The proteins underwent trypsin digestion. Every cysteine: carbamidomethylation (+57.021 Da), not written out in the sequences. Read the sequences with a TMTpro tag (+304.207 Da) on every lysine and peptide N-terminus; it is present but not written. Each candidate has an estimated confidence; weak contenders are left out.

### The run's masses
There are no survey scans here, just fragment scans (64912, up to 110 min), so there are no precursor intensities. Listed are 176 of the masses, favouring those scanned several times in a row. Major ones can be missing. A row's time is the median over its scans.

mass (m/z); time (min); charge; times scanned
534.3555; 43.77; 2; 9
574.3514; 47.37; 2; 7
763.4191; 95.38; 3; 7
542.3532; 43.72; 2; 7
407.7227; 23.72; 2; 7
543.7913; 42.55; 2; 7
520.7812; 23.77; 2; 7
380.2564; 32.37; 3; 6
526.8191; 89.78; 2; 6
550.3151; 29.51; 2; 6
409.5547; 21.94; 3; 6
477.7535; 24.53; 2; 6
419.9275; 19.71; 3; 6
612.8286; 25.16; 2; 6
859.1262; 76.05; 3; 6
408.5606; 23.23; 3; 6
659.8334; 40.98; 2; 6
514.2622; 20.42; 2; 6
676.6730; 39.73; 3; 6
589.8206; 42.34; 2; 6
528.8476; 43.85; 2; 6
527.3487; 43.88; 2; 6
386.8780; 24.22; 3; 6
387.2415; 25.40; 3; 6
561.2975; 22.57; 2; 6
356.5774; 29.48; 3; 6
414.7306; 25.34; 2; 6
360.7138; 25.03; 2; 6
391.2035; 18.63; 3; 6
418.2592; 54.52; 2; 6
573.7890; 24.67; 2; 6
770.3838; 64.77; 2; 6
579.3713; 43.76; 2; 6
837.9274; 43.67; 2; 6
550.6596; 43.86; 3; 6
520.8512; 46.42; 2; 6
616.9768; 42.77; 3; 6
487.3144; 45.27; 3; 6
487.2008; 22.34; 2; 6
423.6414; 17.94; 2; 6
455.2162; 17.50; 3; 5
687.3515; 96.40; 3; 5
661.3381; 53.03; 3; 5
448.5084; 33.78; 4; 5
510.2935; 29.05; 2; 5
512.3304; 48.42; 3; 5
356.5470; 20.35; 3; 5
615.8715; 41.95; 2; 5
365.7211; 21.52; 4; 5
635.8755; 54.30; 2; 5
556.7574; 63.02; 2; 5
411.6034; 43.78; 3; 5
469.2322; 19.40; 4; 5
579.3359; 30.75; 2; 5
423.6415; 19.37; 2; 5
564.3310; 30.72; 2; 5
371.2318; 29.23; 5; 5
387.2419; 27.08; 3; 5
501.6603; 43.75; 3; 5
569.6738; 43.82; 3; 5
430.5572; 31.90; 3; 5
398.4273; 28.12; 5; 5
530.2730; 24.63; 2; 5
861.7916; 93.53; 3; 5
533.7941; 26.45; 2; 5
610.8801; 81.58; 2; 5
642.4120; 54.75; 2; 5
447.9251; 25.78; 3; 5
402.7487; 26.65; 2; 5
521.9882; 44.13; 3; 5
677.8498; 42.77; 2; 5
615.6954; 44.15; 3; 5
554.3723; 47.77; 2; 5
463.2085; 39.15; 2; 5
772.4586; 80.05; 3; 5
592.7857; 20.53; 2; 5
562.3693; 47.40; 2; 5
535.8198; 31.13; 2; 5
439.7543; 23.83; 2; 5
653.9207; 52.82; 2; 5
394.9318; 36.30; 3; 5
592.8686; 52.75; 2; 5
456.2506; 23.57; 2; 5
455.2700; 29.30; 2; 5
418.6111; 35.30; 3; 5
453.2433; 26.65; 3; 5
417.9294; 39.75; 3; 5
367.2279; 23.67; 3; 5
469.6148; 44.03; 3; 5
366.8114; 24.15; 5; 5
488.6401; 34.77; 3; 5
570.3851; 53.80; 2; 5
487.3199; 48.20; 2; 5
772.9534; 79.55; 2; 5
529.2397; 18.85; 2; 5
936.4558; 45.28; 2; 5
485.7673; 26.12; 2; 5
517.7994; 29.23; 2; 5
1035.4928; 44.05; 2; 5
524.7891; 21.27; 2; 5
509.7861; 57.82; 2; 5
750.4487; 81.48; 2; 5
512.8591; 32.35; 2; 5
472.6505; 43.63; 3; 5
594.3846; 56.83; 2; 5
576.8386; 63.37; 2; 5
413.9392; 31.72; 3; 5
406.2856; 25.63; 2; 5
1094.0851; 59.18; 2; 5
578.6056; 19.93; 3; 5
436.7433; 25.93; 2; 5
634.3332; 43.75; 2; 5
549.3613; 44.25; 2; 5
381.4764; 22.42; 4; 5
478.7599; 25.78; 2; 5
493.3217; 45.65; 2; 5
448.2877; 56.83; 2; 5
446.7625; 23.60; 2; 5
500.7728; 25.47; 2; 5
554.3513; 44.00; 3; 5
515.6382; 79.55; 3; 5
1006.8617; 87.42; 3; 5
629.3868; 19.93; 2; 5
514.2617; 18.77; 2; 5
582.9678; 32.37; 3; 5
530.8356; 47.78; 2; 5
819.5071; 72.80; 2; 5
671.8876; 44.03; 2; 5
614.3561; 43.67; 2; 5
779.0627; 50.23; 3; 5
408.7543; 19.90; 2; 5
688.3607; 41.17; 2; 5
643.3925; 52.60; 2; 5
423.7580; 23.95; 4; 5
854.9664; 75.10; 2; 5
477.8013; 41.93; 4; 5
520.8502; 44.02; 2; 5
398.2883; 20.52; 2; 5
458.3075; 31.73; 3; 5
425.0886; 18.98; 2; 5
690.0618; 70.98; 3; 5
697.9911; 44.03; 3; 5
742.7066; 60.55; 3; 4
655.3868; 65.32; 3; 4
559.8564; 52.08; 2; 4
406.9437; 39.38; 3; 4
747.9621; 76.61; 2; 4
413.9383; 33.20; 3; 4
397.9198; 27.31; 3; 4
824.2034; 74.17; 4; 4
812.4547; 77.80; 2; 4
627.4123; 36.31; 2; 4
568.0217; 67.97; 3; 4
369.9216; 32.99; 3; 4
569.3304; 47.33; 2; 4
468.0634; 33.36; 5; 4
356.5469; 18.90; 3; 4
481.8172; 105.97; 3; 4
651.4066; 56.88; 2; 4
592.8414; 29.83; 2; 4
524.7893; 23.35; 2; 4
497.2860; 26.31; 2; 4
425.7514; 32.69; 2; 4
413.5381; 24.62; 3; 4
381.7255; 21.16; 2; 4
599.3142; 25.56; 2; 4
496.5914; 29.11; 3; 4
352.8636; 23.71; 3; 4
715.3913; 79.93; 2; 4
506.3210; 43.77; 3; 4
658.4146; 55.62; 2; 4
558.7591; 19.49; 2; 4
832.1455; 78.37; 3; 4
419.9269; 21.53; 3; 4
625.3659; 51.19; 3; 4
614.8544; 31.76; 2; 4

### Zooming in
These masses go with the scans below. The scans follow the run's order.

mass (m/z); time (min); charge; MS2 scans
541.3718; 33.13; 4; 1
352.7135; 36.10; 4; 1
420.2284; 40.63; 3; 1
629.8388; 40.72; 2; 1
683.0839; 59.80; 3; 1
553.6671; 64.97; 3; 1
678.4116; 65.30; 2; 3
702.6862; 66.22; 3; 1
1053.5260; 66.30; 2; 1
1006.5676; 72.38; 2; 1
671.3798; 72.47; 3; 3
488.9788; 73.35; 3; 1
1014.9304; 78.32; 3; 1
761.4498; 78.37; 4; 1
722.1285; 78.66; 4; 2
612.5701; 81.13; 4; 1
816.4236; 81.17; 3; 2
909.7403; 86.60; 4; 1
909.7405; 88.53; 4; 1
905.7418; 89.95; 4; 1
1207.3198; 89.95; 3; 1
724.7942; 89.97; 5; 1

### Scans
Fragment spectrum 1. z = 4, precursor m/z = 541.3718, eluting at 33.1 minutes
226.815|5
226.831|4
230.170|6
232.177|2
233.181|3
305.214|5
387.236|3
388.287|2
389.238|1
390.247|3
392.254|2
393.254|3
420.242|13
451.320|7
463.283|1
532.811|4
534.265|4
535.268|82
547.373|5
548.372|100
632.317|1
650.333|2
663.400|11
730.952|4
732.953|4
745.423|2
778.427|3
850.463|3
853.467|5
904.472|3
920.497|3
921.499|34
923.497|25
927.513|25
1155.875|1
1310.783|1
Likeliest peptide: no reliable match

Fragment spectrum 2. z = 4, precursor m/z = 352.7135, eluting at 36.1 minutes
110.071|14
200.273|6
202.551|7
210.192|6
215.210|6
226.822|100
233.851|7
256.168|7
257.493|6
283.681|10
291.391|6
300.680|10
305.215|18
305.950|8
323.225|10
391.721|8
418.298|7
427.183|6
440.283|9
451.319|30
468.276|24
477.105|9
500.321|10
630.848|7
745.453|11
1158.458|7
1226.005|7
Likeliest peptide: none found

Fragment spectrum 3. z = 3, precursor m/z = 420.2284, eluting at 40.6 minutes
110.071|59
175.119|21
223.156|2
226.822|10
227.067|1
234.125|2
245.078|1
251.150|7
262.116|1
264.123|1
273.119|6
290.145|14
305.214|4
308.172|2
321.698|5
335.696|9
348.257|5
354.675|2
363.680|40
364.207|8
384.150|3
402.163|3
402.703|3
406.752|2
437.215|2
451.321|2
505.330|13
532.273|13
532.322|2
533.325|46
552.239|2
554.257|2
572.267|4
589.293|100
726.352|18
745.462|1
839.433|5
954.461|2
Likeliest peptide: DIHGLEDR (confidence 0.99)
Identified fragments:
* 110.071 = imm. H
* 175.119 = y1
* 223.156 = internal IH-CO
* 227.067 = internal ED-H2O
* 245.078 = internal ED
* 251.150 = internal IH
* 273.119 = y2-NH3
* 290.145 = y2
* 305.214 = intact tag
* 308.172 = internal IHG
* 335.696 = b3^2
* 354.675 = y6-H2O^2
* 363.680 = y6^2
* 364.207 = b4^2
* 402.163 = y3-NH3
* 437.215 = internal HGLE
* 505.330 = a2
* 532.273 = y4
* 533.325 = b2
* 572.267 = y5-NH3
* 589.293 = y5
* 726.352 = y6
* 839.433 = y7

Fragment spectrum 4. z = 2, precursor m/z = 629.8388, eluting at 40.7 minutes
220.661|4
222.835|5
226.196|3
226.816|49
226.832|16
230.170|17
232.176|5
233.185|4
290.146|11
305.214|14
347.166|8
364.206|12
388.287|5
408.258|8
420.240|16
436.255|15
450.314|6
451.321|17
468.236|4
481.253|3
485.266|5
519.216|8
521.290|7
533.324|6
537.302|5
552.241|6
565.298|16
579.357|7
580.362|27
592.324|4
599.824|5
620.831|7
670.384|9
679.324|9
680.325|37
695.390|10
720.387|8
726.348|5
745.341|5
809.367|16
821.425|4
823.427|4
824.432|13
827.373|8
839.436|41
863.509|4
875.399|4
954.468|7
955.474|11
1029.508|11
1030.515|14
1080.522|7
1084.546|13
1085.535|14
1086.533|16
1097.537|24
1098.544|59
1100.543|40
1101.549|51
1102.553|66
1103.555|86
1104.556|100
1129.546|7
The same neutral mass as scan 3, in a different charge state and at about the same time. The peaks in common include that scan's b2, b4^2, y2, y6 and y7.
Likeliest peptide: DIHGLEDR (confidence 0.90)
Identified fragments:
* 290.146 = y2
* 305.214 = intact tag
* 364.206 = b4^2
* 420.240 = b1
* 485.266 = b6^2
* 533.324 = b2
* 620.831 = prec-H2O^2
* 670.384 = b3
* 726.348 = y6
* 821.425 = y7-H2O
* 839.436 = y7

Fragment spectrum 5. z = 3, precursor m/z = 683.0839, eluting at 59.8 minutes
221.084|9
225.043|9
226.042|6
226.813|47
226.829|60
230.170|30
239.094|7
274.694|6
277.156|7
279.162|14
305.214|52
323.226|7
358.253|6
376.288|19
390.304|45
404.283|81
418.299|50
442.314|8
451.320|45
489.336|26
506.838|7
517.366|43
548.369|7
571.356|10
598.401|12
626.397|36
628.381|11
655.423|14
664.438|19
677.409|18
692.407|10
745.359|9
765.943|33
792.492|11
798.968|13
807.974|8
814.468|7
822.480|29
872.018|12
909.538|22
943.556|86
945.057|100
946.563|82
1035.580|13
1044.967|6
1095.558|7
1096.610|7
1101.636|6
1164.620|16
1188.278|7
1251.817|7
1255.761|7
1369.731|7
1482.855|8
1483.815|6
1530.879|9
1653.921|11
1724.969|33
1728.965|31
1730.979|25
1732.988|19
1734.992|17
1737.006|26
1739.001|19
Likeliest peptide: VIFQNEEKK (confidence 0.99)
Identified fragments:
* 305.214 = intact tag
* 376.288 = a1
* 404.283 = b1
* 442.314 = y2^2
* 451.320 = y1
* 506.838 = y3^2
* 517.366 = b2
* 571.356 = y4^2
* 628.381 = y5^2
* 664.438 = b3
* 677.409 = prec-NH3^3
* 692.407 = y6^2
* 765.943 = y7^2
* 792.492 = b4
* 798.968 = b8^2
* 822.480 = y8^2
* 1035.580 = b6
* 1164.620 = b7
* 1255.761 = y5
* 1530.879 = y7

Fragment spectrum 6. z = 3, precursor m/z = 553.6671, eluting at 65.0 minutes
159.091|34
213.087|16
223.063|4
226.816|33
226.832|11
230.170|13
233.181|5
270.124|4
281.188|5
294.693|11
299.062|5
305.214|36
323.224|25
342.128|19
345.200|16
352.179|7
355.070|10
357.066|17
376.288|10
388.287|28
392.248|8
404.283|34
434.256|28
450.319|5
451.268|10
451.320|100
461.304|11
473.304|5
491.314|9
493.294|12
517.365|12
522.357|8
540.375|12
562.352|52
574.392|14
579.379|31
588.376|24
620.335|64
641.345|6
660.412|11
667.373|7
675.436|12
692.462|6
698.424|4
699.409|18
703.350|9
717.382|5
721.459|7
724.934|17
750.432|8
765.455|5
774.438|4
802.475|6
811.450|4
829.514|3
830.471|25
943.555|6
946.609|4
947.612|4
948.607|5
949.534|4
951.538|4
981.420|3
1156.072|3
Likeliest peptide: EWPIIQHK (confidence 0.99)
Identified fragments:
* 159.091 = imm. W
* 294.693 = y2^2
* 305.214 = intact tag
* 434.256 = b1
* 451.320 = y1
* 588.376 = y2
* 620.335 = b2
* 698.424 = y3-H2O
* 699.409 = y3-NH3
* 717.382 = b3
* 802.475 = a4
* 829.514 = y4
* 830.471 = b4
* 943.555 = b5

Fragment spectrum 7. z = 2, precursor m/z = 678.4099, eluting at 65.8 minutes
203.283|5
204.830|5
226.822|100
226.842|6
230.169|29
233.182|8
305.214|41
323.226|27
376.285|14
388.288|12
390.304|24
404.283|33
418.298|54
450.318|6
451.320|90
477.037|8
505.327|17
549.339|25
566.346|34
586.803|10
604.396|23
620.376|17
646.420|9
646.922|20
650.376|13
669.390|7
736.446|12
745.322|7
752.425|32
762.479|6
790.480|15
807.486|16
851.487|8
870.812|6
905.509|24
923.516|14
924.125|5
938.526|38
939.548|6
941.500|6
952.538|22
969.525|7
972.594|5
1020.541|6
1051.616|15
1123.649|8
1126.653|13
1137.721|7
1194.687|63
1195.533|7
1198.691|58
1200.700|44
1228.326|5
Likeliest peptide: IMAGIDK (confidence 0.90)
Identified fragments:
* 305.214 = intact tag
* 390.304 = a1
* 418.298 = b1
* 451.320 = y1
* 549.339 = b2
* 566.346 = y2
* 620.376 = b3
* 736.446 = y4
* 790.480 = b5
* 807.486 = y5
* 905.509 = b6
* 938.526 = y6

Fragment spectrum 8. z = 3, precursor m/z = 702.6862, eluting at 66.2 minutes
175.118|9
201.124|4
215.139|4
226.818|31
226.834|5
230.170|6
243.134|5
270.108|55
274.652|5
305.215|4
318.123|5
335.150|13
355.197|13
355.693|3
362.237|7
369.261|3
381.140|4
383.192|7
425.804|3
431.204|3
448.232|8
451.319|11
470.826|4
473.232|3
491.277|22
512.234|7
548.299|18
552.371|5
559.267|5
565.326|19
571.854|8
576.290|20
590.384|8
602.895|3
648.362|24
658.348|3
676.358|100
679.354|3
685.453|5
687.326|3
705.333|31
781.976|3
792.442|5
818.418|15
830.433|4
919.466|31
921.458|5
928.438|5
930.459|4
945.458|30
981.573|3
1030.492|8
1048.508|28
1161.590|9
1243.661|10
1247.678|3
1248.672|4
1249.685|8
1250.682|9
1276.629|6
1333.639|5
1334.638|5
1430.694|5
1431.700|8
Likeliest peptide: GEGQPGDIETLEQLCR (confidence 0.99)
Identified fragments:
* 175.118 = y1
* 215.139 = internal TL
* 243.134 = internal IE
* 270.108 = internal PGD
* 305.215 = intact tag
* 318.123 = y2-NH3
* 335.150 = y2
* 362.237 = b1
* 383.192 = internal PGDI
* 431.204 = y3-NH3
* 448.232 = y3
* 491.277 = b2
* 512.234 = internal PGDIE
* 548.299 = b3
* 559.267 = y4-NH3
* 576.290 = y4
* 648.362 = a4
* 658.348 = b4-H2O
* 676.358 = b4
* 687.326 = y5-H2O
* 705.333 = y5
* 818.418 = y6
* 830.433 = b6
* 919.466 = y7
* 928.438 = b7-NH3
* 945.458 = b7
* 1030.492 = y8-H2O
* 1048.508 = y8
* 1161.590 = y9
* 1276.629 = y10
* 1333.639 = y11
* 1334.638 = y11 13C
* 1430.694 = y12
* 1431.700 = y12 13C

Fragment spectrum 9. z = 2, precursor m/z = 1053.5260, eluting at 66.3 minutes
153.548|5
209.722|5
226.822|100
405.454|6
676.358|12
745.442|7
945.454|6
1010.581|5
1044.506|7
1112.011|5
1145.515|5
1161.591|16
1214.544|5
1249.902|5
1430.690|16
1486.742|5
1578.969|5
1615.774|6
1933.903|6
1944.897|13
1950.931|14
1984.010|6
Same neutral mass as scan 8, in a different charge state and at about the same time. Recurring here: scan 8's b4, b7, y9 and y12.
Likeliest peptide: GEGQPGDIETLEQLCR (confidence 0.60); or other (confidence 0.40)
Identified fragments:
* 676.358 = b4
* 945.454 = b7
* 1161.591 = y9
* 1430.690 = y12
* 1615.774 = y14

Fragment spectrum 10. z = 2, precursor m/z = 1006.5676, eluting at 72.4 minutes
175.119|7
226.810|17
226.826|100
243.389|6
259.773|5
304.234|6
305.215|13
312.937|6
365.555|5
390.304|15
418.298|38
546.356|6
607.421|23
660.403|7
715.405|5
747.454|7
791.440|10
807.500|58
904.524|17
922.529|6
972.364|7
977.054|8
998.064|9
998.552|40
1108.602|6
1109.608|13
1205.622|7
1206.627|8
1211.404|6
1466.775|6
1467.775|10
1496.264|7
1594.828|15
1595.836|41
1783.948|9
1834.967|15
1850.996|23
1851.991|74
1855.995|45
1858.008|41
Likeliest peptide: IGANMIWDAEKR (confidence 0.99)
Identified fragments:
* 175.119 = y1
* 305.215 = intact tag
* 390.304 = a1
* 418.298 = b1
* 546.356 = b3
* 607.421 = y2
* 660.403 = b4
* 791.440 = b5
* 807.500 = y4
* 904.524 = b6
* 922.529 = y5
* 1108.602 = y6
* 1205.622 = b8
* 1206.627 = b8 13C
* 1466.775 = y9
* 1467.775 = y9 13C
* 1594.828 = y11

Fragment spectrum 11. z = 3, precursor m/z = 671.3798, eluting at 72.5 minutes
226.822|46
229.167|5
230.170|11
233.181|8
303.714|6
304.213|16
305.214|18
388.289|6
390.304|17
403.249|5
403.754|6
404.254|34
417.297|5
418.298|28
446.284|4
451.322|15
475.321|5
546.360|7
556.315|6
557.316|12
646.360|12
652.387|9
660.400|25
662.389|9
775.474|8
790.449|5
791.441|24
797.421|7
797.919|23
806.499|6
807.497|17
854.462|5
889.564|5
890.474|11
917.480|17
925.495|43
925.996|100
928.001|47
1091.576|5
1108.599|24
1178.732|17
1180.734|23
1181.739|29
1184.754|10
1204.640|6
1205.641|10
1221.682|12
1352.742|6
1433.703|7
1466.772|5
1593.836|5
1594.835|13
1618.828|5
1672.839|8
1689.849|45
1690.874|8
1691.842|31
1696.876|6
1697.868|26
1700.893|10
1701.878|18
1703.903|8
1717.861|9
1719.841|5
Same neutral mass as scan 10, in a different charge state and at about the same time. Shared peaks include that scan's b3, b4, b5, b8, y4, y6, y9 and y11.
Likeliest peptide: IGANMIWDAEKR (confidence 0.99)
Identified fragments:
* 304.213 = y2^2
* 305.214 = intact tag
* 390.304 = a1
* 404.254 = y4^2
* 418.298 = b1
* 475.321 = b2
* 546.360 = b3
* 660.400 = b4
* 791.441 = b5
* 797.919 = y11^2
* 807.497 = y4
* 1091.576 = y6-NH3
* 1108.599 = y6
* 1205.641 = b8
* 1221.682 = y7
* 1352.742 = y8
* 1466.772 = y9
* 1594.835 = y11

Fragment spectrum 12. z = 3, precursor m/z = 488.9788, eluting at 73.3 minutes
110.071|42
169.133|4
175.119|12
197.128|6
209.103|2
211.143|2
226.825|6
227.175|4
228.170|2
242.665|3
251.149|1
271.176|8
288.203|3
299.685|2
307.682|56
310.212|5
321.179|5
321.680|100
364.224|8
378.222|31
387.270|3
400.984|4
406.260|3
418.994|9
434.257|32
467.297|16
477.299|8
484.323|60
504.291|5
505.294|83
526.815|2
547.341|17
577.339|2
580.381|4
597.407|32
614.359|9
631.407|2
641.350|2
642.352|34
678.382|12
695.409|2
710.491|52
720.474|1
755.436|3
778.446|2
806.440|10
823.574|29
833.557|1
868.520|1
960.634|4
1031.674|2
Likeliest peptide: EAHLLLPVIR (confidence 0.99)
Identified fragments:
* 110.071 = imm. H
* 169.133 = internal PV-CO
* 175.119 = y1
* 197.128 = internal PV
* 209.103 = internal AH
* 211.143 = internal LP
* 227.175 = internal LL
* 242.665 = y4^2
* 251.149 = internal HL
* 271.176 = y2-NH3
* 288.203 = y2
* 310.212 = internal LPV
* 321.680 = b3^2
* 378.222 = b4^2
* 387.270 = y3
* 406.260 = a1
* 434.257 = b1
* 467.297 = y4-NH3
* 477.299 = a2
* 484.323 = y4
* 505.294 = b2
* 580.381 = y5-NH3
* 597.407 = y5
* 614.359 = a3
* 642.352 = b3
* 710.491 = y6
* 755.436 = b4
* 823.574 = y7
* 868.520 = b5
* 960.634 = y8
* 1031.674 = y9

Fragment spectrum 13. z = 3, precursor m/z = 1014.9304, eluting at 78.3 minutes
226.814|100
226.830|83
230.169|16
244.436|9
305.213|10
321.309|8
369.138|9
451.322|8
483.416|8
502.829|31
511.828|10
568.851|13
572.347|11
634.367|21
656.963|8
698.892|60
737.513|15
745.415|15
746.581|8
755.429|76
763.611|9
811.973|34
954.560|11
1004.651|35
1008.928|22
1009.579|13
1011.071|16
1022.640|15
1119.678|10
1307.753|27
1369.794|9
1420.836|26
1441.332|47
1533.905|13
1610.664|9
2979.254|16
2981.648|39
Likeliest peptide: KVADNMELILSTDKGQVIR (confidence 0.99)
Identified fragments:
* 305.213 = intact tag
* 502.829 = y6^2
* 511.828 = b4^2
* 568.851 = b5^2
* 572.347 = y5
* 634.367 = b6^2
* 698.892 = b7^2
* 737.513 = b1
* 755.429 = b8^2
* 811.973 = b9^2
* 1004.651 = y6
* 1008.928 = prec-H2O^3
* 1011.071 = y15^2
* 1022.640 = b4
* 1119.678 = y7
* 1307.753 = y9
* 1369.794 = b17-NH3^2
* 1420.836 = y10
* 1533.905 = y11

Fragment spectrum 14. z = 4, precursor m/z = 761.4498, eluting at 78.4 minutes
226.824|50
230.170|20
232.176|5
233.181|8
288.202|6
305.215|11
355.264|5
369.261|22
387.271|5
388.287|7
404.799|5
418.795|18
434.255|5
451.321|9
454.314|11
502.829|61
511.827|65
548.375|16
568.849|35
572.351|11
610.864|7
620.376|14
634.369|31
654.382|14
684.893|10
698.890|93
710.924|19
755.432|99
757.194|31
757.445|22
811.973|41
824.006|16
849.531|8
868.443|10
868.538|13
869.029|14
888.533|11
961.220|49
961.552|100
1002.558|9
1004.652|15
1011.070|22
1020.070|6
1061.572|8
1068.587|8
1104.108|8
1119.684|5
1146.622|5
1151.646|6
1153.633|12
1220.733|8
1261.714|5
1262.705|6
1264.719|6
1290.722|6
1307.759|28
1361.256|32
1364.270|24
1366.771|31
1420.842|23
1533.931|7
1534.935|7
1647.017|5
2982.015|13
The same neutral mass as scan 13, in a different charge state and at about the same time. The peaks in common include that scan's y5, y6, y6^2, y7, y9, y10, y11 and y15^2.
Likeliest peptide: KVADNMELILSTDKGQVIR (confidence 0.99)
Identified fragments:
* 288.202 = y2
* 305.215 = intact tag
* 369.261 = b1^2
* 387.271 = y3
* 418.795 = b2^2
* 454.314 = b3^2
* 502.829 = y6^2
* 511.827 = b4^2
* 568.849 = b5^2
* 572.351 = y5
* 610.864 = y8^2
* 634.369 = b6^2
* 654.382 = y9^2
* 698.890 = b7^2
* 710.924 = y10^2
* 755.432 = b8^2
* 757.194 = prec-NH3^4
* 757.445 = prec-NH3^4 13C
* 811.973 = b9^2
* 824.006 = y12^2
* 888.533 = y13^2
* 1002.558 = y15-NH3^2
* 1004.652 = y6
* 1011.070 = y15^2
* 1020.070 = b13^2
* 1068.587 = y16^2
* 1104.108 = y17^2
* 1119.684 = y7
* 1153.633 = y18^2
* 1220.733 = y8
* 1264.719 = b15^2
* 1290.722 = y9-NH3
* 1307.759 = y9
* 1420.842 = y10
* 1533.931 = y11
* 1534.935 = y11 13C
* 1647.017 = y12

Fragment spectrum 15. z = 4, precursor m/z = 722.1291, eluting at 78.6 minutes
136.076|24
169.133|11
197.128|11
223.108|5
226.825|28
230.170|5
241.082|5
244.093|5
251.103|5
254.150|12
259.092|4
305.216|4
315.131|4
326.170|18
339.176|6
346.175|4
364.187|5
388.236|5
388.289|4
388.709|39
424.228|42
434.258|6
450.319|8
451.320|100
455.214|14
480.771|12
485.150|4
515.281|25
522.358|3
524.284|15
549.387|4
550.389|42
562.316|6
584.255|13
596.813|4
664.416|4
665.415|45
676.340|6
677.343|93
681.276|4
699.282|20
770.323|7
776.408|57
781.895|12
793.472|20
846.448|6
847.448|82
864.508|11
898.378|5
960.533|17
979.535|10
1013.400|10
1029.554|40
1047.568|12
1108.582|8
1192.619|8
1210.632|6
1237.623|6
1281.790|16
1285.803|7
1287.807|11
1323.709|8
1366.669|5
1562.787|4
Likeliest peptide: EGADVAISYLPVEEEDAQDVK (confidence 0.99)
Identified fragments:
* 136.076 = imm. Y
* 169.133 = internal PV-CO
* 197.128 = internal PV
* 223.108 = internal SY-CO
* 241.082 = internal EE-H2O
* 244.093 = internal QD
* 251.103 = internal SY
* 259.092 = internal EE
* 305.216 = intact tag
* 315.131 = internal DAQ
* 326.170 = internal PVE
* 346.175 = internal ISY-H2O
* 364.187 = internal ISY
* 388.236 = y4-H2O^2
* 434.258 = b1
* 451.320 = y1
* 455.214 = internal PVEE
* 550.389 = y2
* 562.316 = b3
* 584.255 = internal PVEEE
* 665.415 = y3
* 677.343 = b4
* 699.282 = internal PVEEED
* 776.408 = b5
* 781.895 = y11^2
* 793.472 = y4
* 847.448 = b6
* 864.508 = y5
* 960.533 = b7
* 979.535 = y6
* 1029.554 = b8-H2O
* 1047.568 = b8
* 1108.582 = y7
* 1192.619 = b9-H2O
* 1210.632 = b9
* 1237.623 = y8
* 1323.709 = b10
* 1366.669 = y9
* 1562.787 = y11

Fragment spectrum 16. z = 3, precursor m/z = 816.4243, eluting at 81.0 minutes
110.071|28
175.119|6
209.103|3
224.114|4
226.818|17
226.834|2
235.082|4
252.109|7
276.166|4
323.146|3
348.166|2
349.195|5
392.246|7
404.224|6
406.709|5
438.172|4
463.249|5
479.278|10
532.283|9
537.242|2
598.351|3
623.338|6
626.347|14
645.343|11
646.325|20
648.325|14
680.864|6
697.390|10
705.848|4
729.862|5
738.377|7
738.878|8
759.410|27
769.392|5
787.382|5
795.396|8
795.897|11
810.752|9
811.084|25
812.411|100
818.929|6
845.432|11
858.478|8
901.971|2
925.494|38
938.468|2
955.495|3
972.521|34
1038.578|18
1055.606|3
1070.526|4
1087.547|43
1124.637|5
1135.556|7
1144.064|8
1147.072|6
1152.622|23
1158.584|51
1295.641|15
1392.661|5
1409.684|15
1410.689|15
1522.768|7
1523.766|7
Likeliest peptide: SSFADILNHADNVINQQTR (confidence 0.99)
Identified fragments:
* 110.071 = imm. H
* 175.119 = y1
* 209.103 = internal HA
* 224.114 = internal NH-CO
* 252.109 = internal NH
* 276.166 = y2
* 323.146 = internal NHA
* 392.246 = b1
* 404.224 = y3
* 438.172 = internal NHAD
* 479.278 = b2
* 532.283 = y4
* 598.351 = a3
* 626.347 = b3
* 645.343 = b9^2
* 646.325 = y5
* 648.325 = y11^2
* 680.864 = b10^2
* 697.390 = b4
* 729.862 = b11-NH3^2
* 738.377 = b11^2
* 738.878 = b11^2 13C
* 759.410 = y6
* 795.396 = b12^2
* 795.897 = b12^2 13C
* 810.752 = prec-NH3^3
* 812.411 = b5
* 858.478 = y7
* 925.494 = b6
* 955.495 = y8-NH3
* 972.521 = y8
* 1038.578 = b7
* 1070.526 = y9-NH3
* 1087.547 = y9
* 1152.622 = b8
* 1158.584 = y10
* 1295.641 = y11
* 1392.661 = y12-NH3
* 1409.684 = y12
* 1410.689 = y12 13C
* 1522.768 = y13
* 1523.766 = y13 13C

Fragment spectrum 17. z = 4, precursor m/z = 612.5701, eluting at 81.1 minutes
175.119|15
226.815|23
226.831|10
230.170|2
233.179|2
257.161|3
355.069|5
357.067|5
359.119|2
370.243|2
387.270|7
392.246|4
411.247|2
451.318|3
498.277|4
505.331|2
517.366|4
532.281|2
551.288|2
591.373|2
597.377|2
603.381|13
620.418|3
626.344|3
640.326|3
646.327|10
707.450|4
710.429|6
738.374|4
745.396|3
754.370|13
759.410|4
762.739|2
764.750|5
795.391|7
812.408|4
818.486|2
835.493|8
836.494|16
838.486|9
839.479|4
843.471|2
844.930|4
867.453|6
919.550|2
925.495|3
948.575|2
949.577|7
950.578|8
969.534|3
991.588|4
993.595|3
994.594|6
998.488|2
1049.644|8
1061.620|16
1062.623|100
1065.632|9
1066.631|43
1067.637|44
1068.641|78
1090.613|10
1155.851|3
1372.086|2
Same neutral mass as scan 16, at another charge and at about the same time. The peaks in common include that scan's b5, b6, b11^2, b12^2, y1, y4, y5 and y6.
Likeliest peptide: SSFADILNHADNVINQQTR (confidence 0.90)
Identified fragments:
* 175.119 = y1
* 392.246 = b1
* 532.281 = y4
* 626.344 = b3
* 646.327 = y5
* 738.374 = b11^2
* 759.410 = y6
* 795.391 = b12^2
* 812.408 = b5
* 844.930 = b13^2
* 925.495 = b6

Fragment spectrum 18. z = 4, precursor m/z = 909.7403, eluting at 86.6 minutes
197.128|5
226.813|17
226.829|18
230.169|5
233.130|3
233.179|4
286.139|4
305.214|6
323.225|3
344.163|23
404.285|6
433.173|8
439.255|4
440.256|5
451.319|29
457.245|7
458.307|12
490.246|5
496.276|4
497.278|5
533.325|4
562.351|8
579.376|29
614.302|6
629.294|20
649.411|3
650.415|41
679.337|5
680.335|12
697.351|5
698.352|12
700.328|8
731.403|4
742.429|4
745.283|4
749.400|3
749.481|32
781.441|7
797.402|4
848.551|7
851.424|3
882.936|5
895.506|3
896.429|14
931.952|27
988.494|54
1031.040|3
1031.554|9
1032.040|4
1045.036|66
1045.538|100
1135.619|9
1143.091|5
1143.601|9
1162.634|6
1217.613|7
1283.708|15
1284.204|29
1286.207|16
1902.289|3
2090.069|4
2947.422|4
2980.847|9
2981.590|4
Likeliest peptide: EQMSAAGFTLAGADHAIIPVM(+15.99)LGDAVVAQK (confidence 0.90)
Identified fragments:
* 286.139 = internal LGD
* 305.214 = intact tag
* 344.163 = internal PVM(+15.99)
* 433.173 = internal M(+15.99)LGD
* 451.319 = y1
* 457.245 = internal IPVM(+15.99)
* 562.351 = y2-NH3
* 579.376 = y2
* 629.294 = internal PVM(+15.99)LGD
* 650.415 = y3
* 749.481 = y4
* 848.551 = y5
* 851.424 = b5
* 896.429 = b15^2
* 931.952 = b16^2
* 988.494 = b17^2
* 1045.036 = b18^2
* 1045.538 = b18^2 13C
* 1143.091 = b20^2
* 1143.601 = b20^2 13C

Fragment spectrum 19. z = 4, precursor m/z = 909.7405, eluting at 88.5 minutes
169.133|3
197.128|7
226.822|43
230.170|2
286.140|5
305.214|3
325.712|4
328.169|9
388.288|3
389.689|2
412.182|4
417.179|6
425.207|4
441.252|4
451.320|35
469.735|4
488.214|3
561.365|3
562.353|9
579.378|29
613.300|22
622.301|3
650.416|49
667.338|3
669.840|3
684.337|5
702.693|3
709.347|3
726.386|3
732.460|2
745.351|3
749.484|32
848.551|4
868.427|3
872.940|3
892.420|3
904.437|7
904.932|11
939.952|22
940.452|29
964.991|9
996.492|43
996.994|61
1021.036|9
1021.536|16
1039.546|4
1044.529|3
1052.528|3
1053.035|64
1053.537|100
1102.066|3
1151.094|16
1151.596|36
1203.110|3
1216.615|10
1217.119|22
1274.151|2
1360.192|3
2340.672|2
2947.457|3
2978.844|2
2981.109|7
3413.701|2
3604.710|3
The same precursor as scan 18, but 2 min later. A modification may sit on another residue here, which would move the fragments between the two sites. Shared peaks include scan 18's y1, y2, y3, y4 and y5.
Likeliest peptide: EQM(+15.99)SAAGFTLAGADHAIIPVMLGDAVVAQK (confidence 0.90)
Identified fragments:
* 169.133 = internal PV-CO
* 197.128 = internal PV
* 286.140 = internal LGD
* 305.214 = intact tag
* 325.712 = y3^2
* 328.169 = internal PVM
* 417.179 = internal MLGD
* 441.252 = internal IPVM
* 451.320 = y1
* 561.365 = y2-H2O
* 562.353 = y2-NH3
* 579.378 = y2
* 613.300 = internal PVMLGD
* 650.416 = y3
* 709.347 = b3
* 732.460 = y4-NH3
* 749.484 = y4
* 848.551 = y5
* 904.437 = b15^2
* 904.932 = b15^2 13C
* 939.952 = b16^2
* 940.452 = b16^2 13C
* 996.492 = b17^2
* 996.994 = b17^2 13C
* 1044.529 = b18-NH3^2
* 1053.035 = b18^2
* 1053.537 = b18^2 13C
* 1151.094 = b20^2
* 1151.596 = b20^2 13C
* 1216.615 = b21^2
* 1217.119 = b21^2 13C

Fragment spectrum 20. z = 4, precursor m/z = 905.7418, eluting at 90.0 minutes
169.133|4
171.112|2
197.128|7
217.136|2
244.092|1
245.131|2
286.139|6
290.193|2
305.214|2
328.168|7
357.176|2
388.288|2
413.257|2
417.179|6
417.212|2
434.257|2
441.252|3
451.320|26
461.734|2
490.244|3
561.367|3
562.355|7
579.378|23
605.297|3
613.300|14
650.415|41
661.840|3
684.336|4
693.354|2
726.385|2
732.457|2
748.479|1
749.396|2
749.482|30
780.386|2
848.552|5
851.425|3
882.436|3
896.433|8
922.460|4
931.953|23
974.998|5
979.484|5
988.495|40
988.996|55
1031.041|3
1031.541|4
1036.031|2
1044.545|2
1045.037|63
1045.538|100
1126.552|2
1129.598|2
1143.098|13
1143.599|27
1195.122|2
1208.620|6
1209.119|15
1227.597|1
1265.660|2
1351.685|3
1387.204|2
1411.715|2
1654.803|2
Relative to scan 18, the neutral mass is about 15.99 Da lighter. Shared peaks include that scan's b17^2, b18^2, b20^2, y1, y2, y3, y4 and y5.
Likeliest peptide: EQMSAAGFTLAGADHAIIPVMLGDAVVAQK (confidence 0.99)
Identified fragments:
* 169.133 = internal PV-CO
* 171.112 = internal LG
* 197.128 = internal PV
* 217.136 = internal ML-CO
* 244.092 = internal GAD
* 245.131 = internal ML
* 286.139 = internal LGD
* 290.193 = y2^2
* 305.214 = intact tag
* 328.168 = internal PVM
* 357.176 = internal LGDA
* 417.179 = internal MLGD
* 434.257 = b1
* 441.252 = internal IPVM
* 451.320 = y1
* 561.367 = y2-H2O
* 562.355 = y2-NH3
* 579.378 = y2
* 613.300 = internal PVMLGD
* 650.415 = y3
* 693.354 = b3
* 732.457 = y4-NH3
* 749.482 = y4
* 780.386 = b4
* 848.552 = y5
* 851.425 = b5
* 896.433 = b15^2
* 922.460 = b6
* 931.953 = b16^2
* 979.484 = b7
* 988.495 = b17^2
* 988.996 = b17^2 13C
* 1036.031 = b18-H2O^2
* 1045.037 = b18^2
* 1045.538 = b18^2 13C
* 1126.552 = b8
* 1143.098 = b20^2
* 1143.599 = b20^2 13C
* 1208.620 = b21^2
* 1209.119 = b21^2 13C
* 1227.597 = b9
* 1411.715 = b11
* 1654.803 = b14

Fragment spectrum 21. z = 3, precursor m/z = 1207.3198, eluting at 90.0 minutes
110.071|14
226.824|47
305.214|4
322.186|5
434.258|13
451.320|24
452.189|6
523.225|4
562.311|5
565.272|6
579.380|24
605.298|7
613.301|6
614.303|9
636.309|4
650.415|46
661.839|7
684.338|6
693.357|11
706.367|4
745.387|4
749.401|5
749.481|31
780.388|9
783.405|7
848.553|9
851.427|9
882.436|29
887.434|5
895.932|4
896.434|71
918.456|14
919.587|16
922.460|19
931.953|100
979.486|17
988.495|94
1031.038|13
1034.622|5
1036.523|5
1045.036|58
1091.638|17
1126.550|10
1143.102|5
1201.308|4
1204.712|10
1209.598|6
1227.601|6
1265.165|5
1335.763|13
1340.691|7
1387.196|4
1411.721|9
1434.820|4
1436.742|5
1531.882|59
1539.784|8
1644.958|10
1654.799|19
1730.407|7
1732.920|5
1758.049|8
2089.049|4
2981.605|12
The same neutral mass as scan 20, in a different charge state and at about the same time. The peaks in common include scan 20's b17^2, b18^2, b20^2, y1, y2, y3, y4 and y5.
Likeliest peptide: EQMSAAGFTLAGADHAIIPVMLGDAVVAQK (confidence 0.99)
Identified fragments:
* 110.071 = imm. H
* 305.214 = intact tag
* 322.186 = internal HAI
* 434.258 = b1
* 451.320 = y1
* 562.311 = b2
* 579.380 = y2
* 613.301 = internal PVMLGD
* 650.415 = y3
* 693.357 = b3
* 749.481 = y4
* 780.388 = b4
* 848.553 = y5
* 851.427 = b5
* 887.434 = b15-H2O^2
* 896.434 = b15^2
* 919.587 = y6
* 922.460 = b6
* 931.953 = b16^2
* 979.486 = b7
* 988.495 = b17^2
* 1034.622 = y7
* 1036.523 = b18-NH3^2
* 1045.036 = b18^2
* 1091.638 = y8
* 1126.550 = b8
* 1143.102 = b20^2
* 1201.308 = prec-H2O^3
* 1204.712 = y9
* 1209.598 = b9-H2O
* 1227.601 = b9
* 1265.165 = b22^2
* 1335.763 = y10
* 1340.691 = b10
* 1411.721 = b11
* 1434.820 = y11
* 1531.882 = y12
* 1539.784 = b13
* 1644.958 = y13
* 1654.799 = b14
* 1758.049 = y14
* 2089.049 = b18

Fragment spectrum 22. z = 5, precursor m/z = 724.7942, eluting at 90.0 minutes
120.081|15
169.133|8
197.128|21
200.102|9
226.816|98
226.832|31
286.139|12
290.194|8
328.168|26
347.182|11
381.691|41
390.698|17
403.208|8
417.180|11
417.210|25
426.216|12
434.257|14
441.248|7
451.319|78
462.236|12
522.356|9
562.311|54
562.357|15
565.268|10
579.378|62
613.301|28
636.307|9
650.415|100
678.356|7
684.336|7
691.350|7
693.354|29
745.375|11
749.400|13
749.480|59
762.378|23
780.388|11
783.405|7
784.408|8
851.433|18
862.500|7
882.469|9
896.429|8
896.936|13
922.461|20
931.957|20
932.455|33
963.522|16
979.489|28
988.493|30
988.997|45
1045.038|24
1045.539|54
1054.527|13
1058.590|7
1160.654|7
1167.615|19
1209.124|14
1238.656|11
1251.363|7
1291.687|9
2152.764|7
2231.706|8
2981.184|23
The same neutral mass as scan 21, in a different charge state and at about the same time. Recurring here: scan 21's b15^2, b16^2, b17^2, b18^2, y1, y2, y3 and y4.
Likeliest peptide: EQMSAAGFTLAGADHAIIPVMLGDAVVAQK (confidence 0.99)
Identified fragments:
* 120.081 = imm. F
* 169.133 = internal PV-CO
* 197.128 = internal PV
* 200.102 = internal AQ
* 286.139 = internal LGD
* 290.194 = y2^2
* 328.168 = internal PVM
* 417.180 = internal MLGD
* 434.257 = b1
* 451.319 = y1
* 562.311 = b2
* 562.357 = y2-NH3
* 579.378 = y2
* 613.301 = internal PVMLGD
* 650.415 = y3
* 693.354 = b3
* 749.480 = y4
* 762.378 = b4-H2O
* 780.388 = b4
* 851.433 = b5
* 896.429 = b15^2
* 896.936 = b15^2 13C
* 922.461 = b6
* 931.957 = b16^2
* 932.455 = b16^2 13C
* 979.489 = b7
* 988.493 = b17^2
* 988.997 = b17^2 13C
* 1045.038 = b18^2
* 1045.539 = b18^2 13C

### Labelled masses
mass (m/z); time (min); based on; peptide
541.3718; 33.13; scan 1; not assigned
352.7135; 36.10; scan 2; not assigned
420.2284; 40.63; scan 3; DIHGLEDR
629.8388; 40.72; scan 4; DIHGLEDR
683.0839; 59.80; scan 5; VIFQNEEKK
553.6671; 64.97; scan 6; EWPIIQHK
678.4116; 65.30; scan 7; IMAGIDK
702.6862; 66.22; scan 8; GEGQPGDIETLEQLCR
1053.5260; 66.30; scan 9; GEGQPGDIETLEQLCR (uncertain)
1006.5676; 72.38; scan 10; IGANMIWDAEKR
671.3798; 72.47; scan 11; IGANMIWDAEKR
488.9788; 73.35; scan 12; EAHLLLPVIR
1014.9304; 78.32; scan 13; KVADNMELILSTDKGQVIR
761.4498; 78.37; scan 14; KVADNMELILSTDKGQVIR
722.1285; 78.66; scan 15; EGADVAISYLPVEEEDAQDVK
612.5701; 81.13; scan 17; SSFADILNHADNVINQQTR
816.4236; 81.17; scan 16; SSFADILNHADNVINQQTR
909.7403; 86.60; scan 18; EQMSAAGFTLAGADHAIIPVM(+15.99)LGDAVVAQK
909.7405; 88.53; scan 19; EQM(+15.99)SAAGFTLAGADHAIIPVMLGDAVVAQK
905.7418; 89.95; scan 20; EQMSAAGFTLAGADHAIIPVMLGDAVVAQK
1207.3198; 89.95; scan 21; EQMSAAGFTLAGADHAIIPVMLGDAVVAQK
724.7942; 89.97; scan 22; EQMSAAGFTLAGADHAIIPVMLGDAVVAQK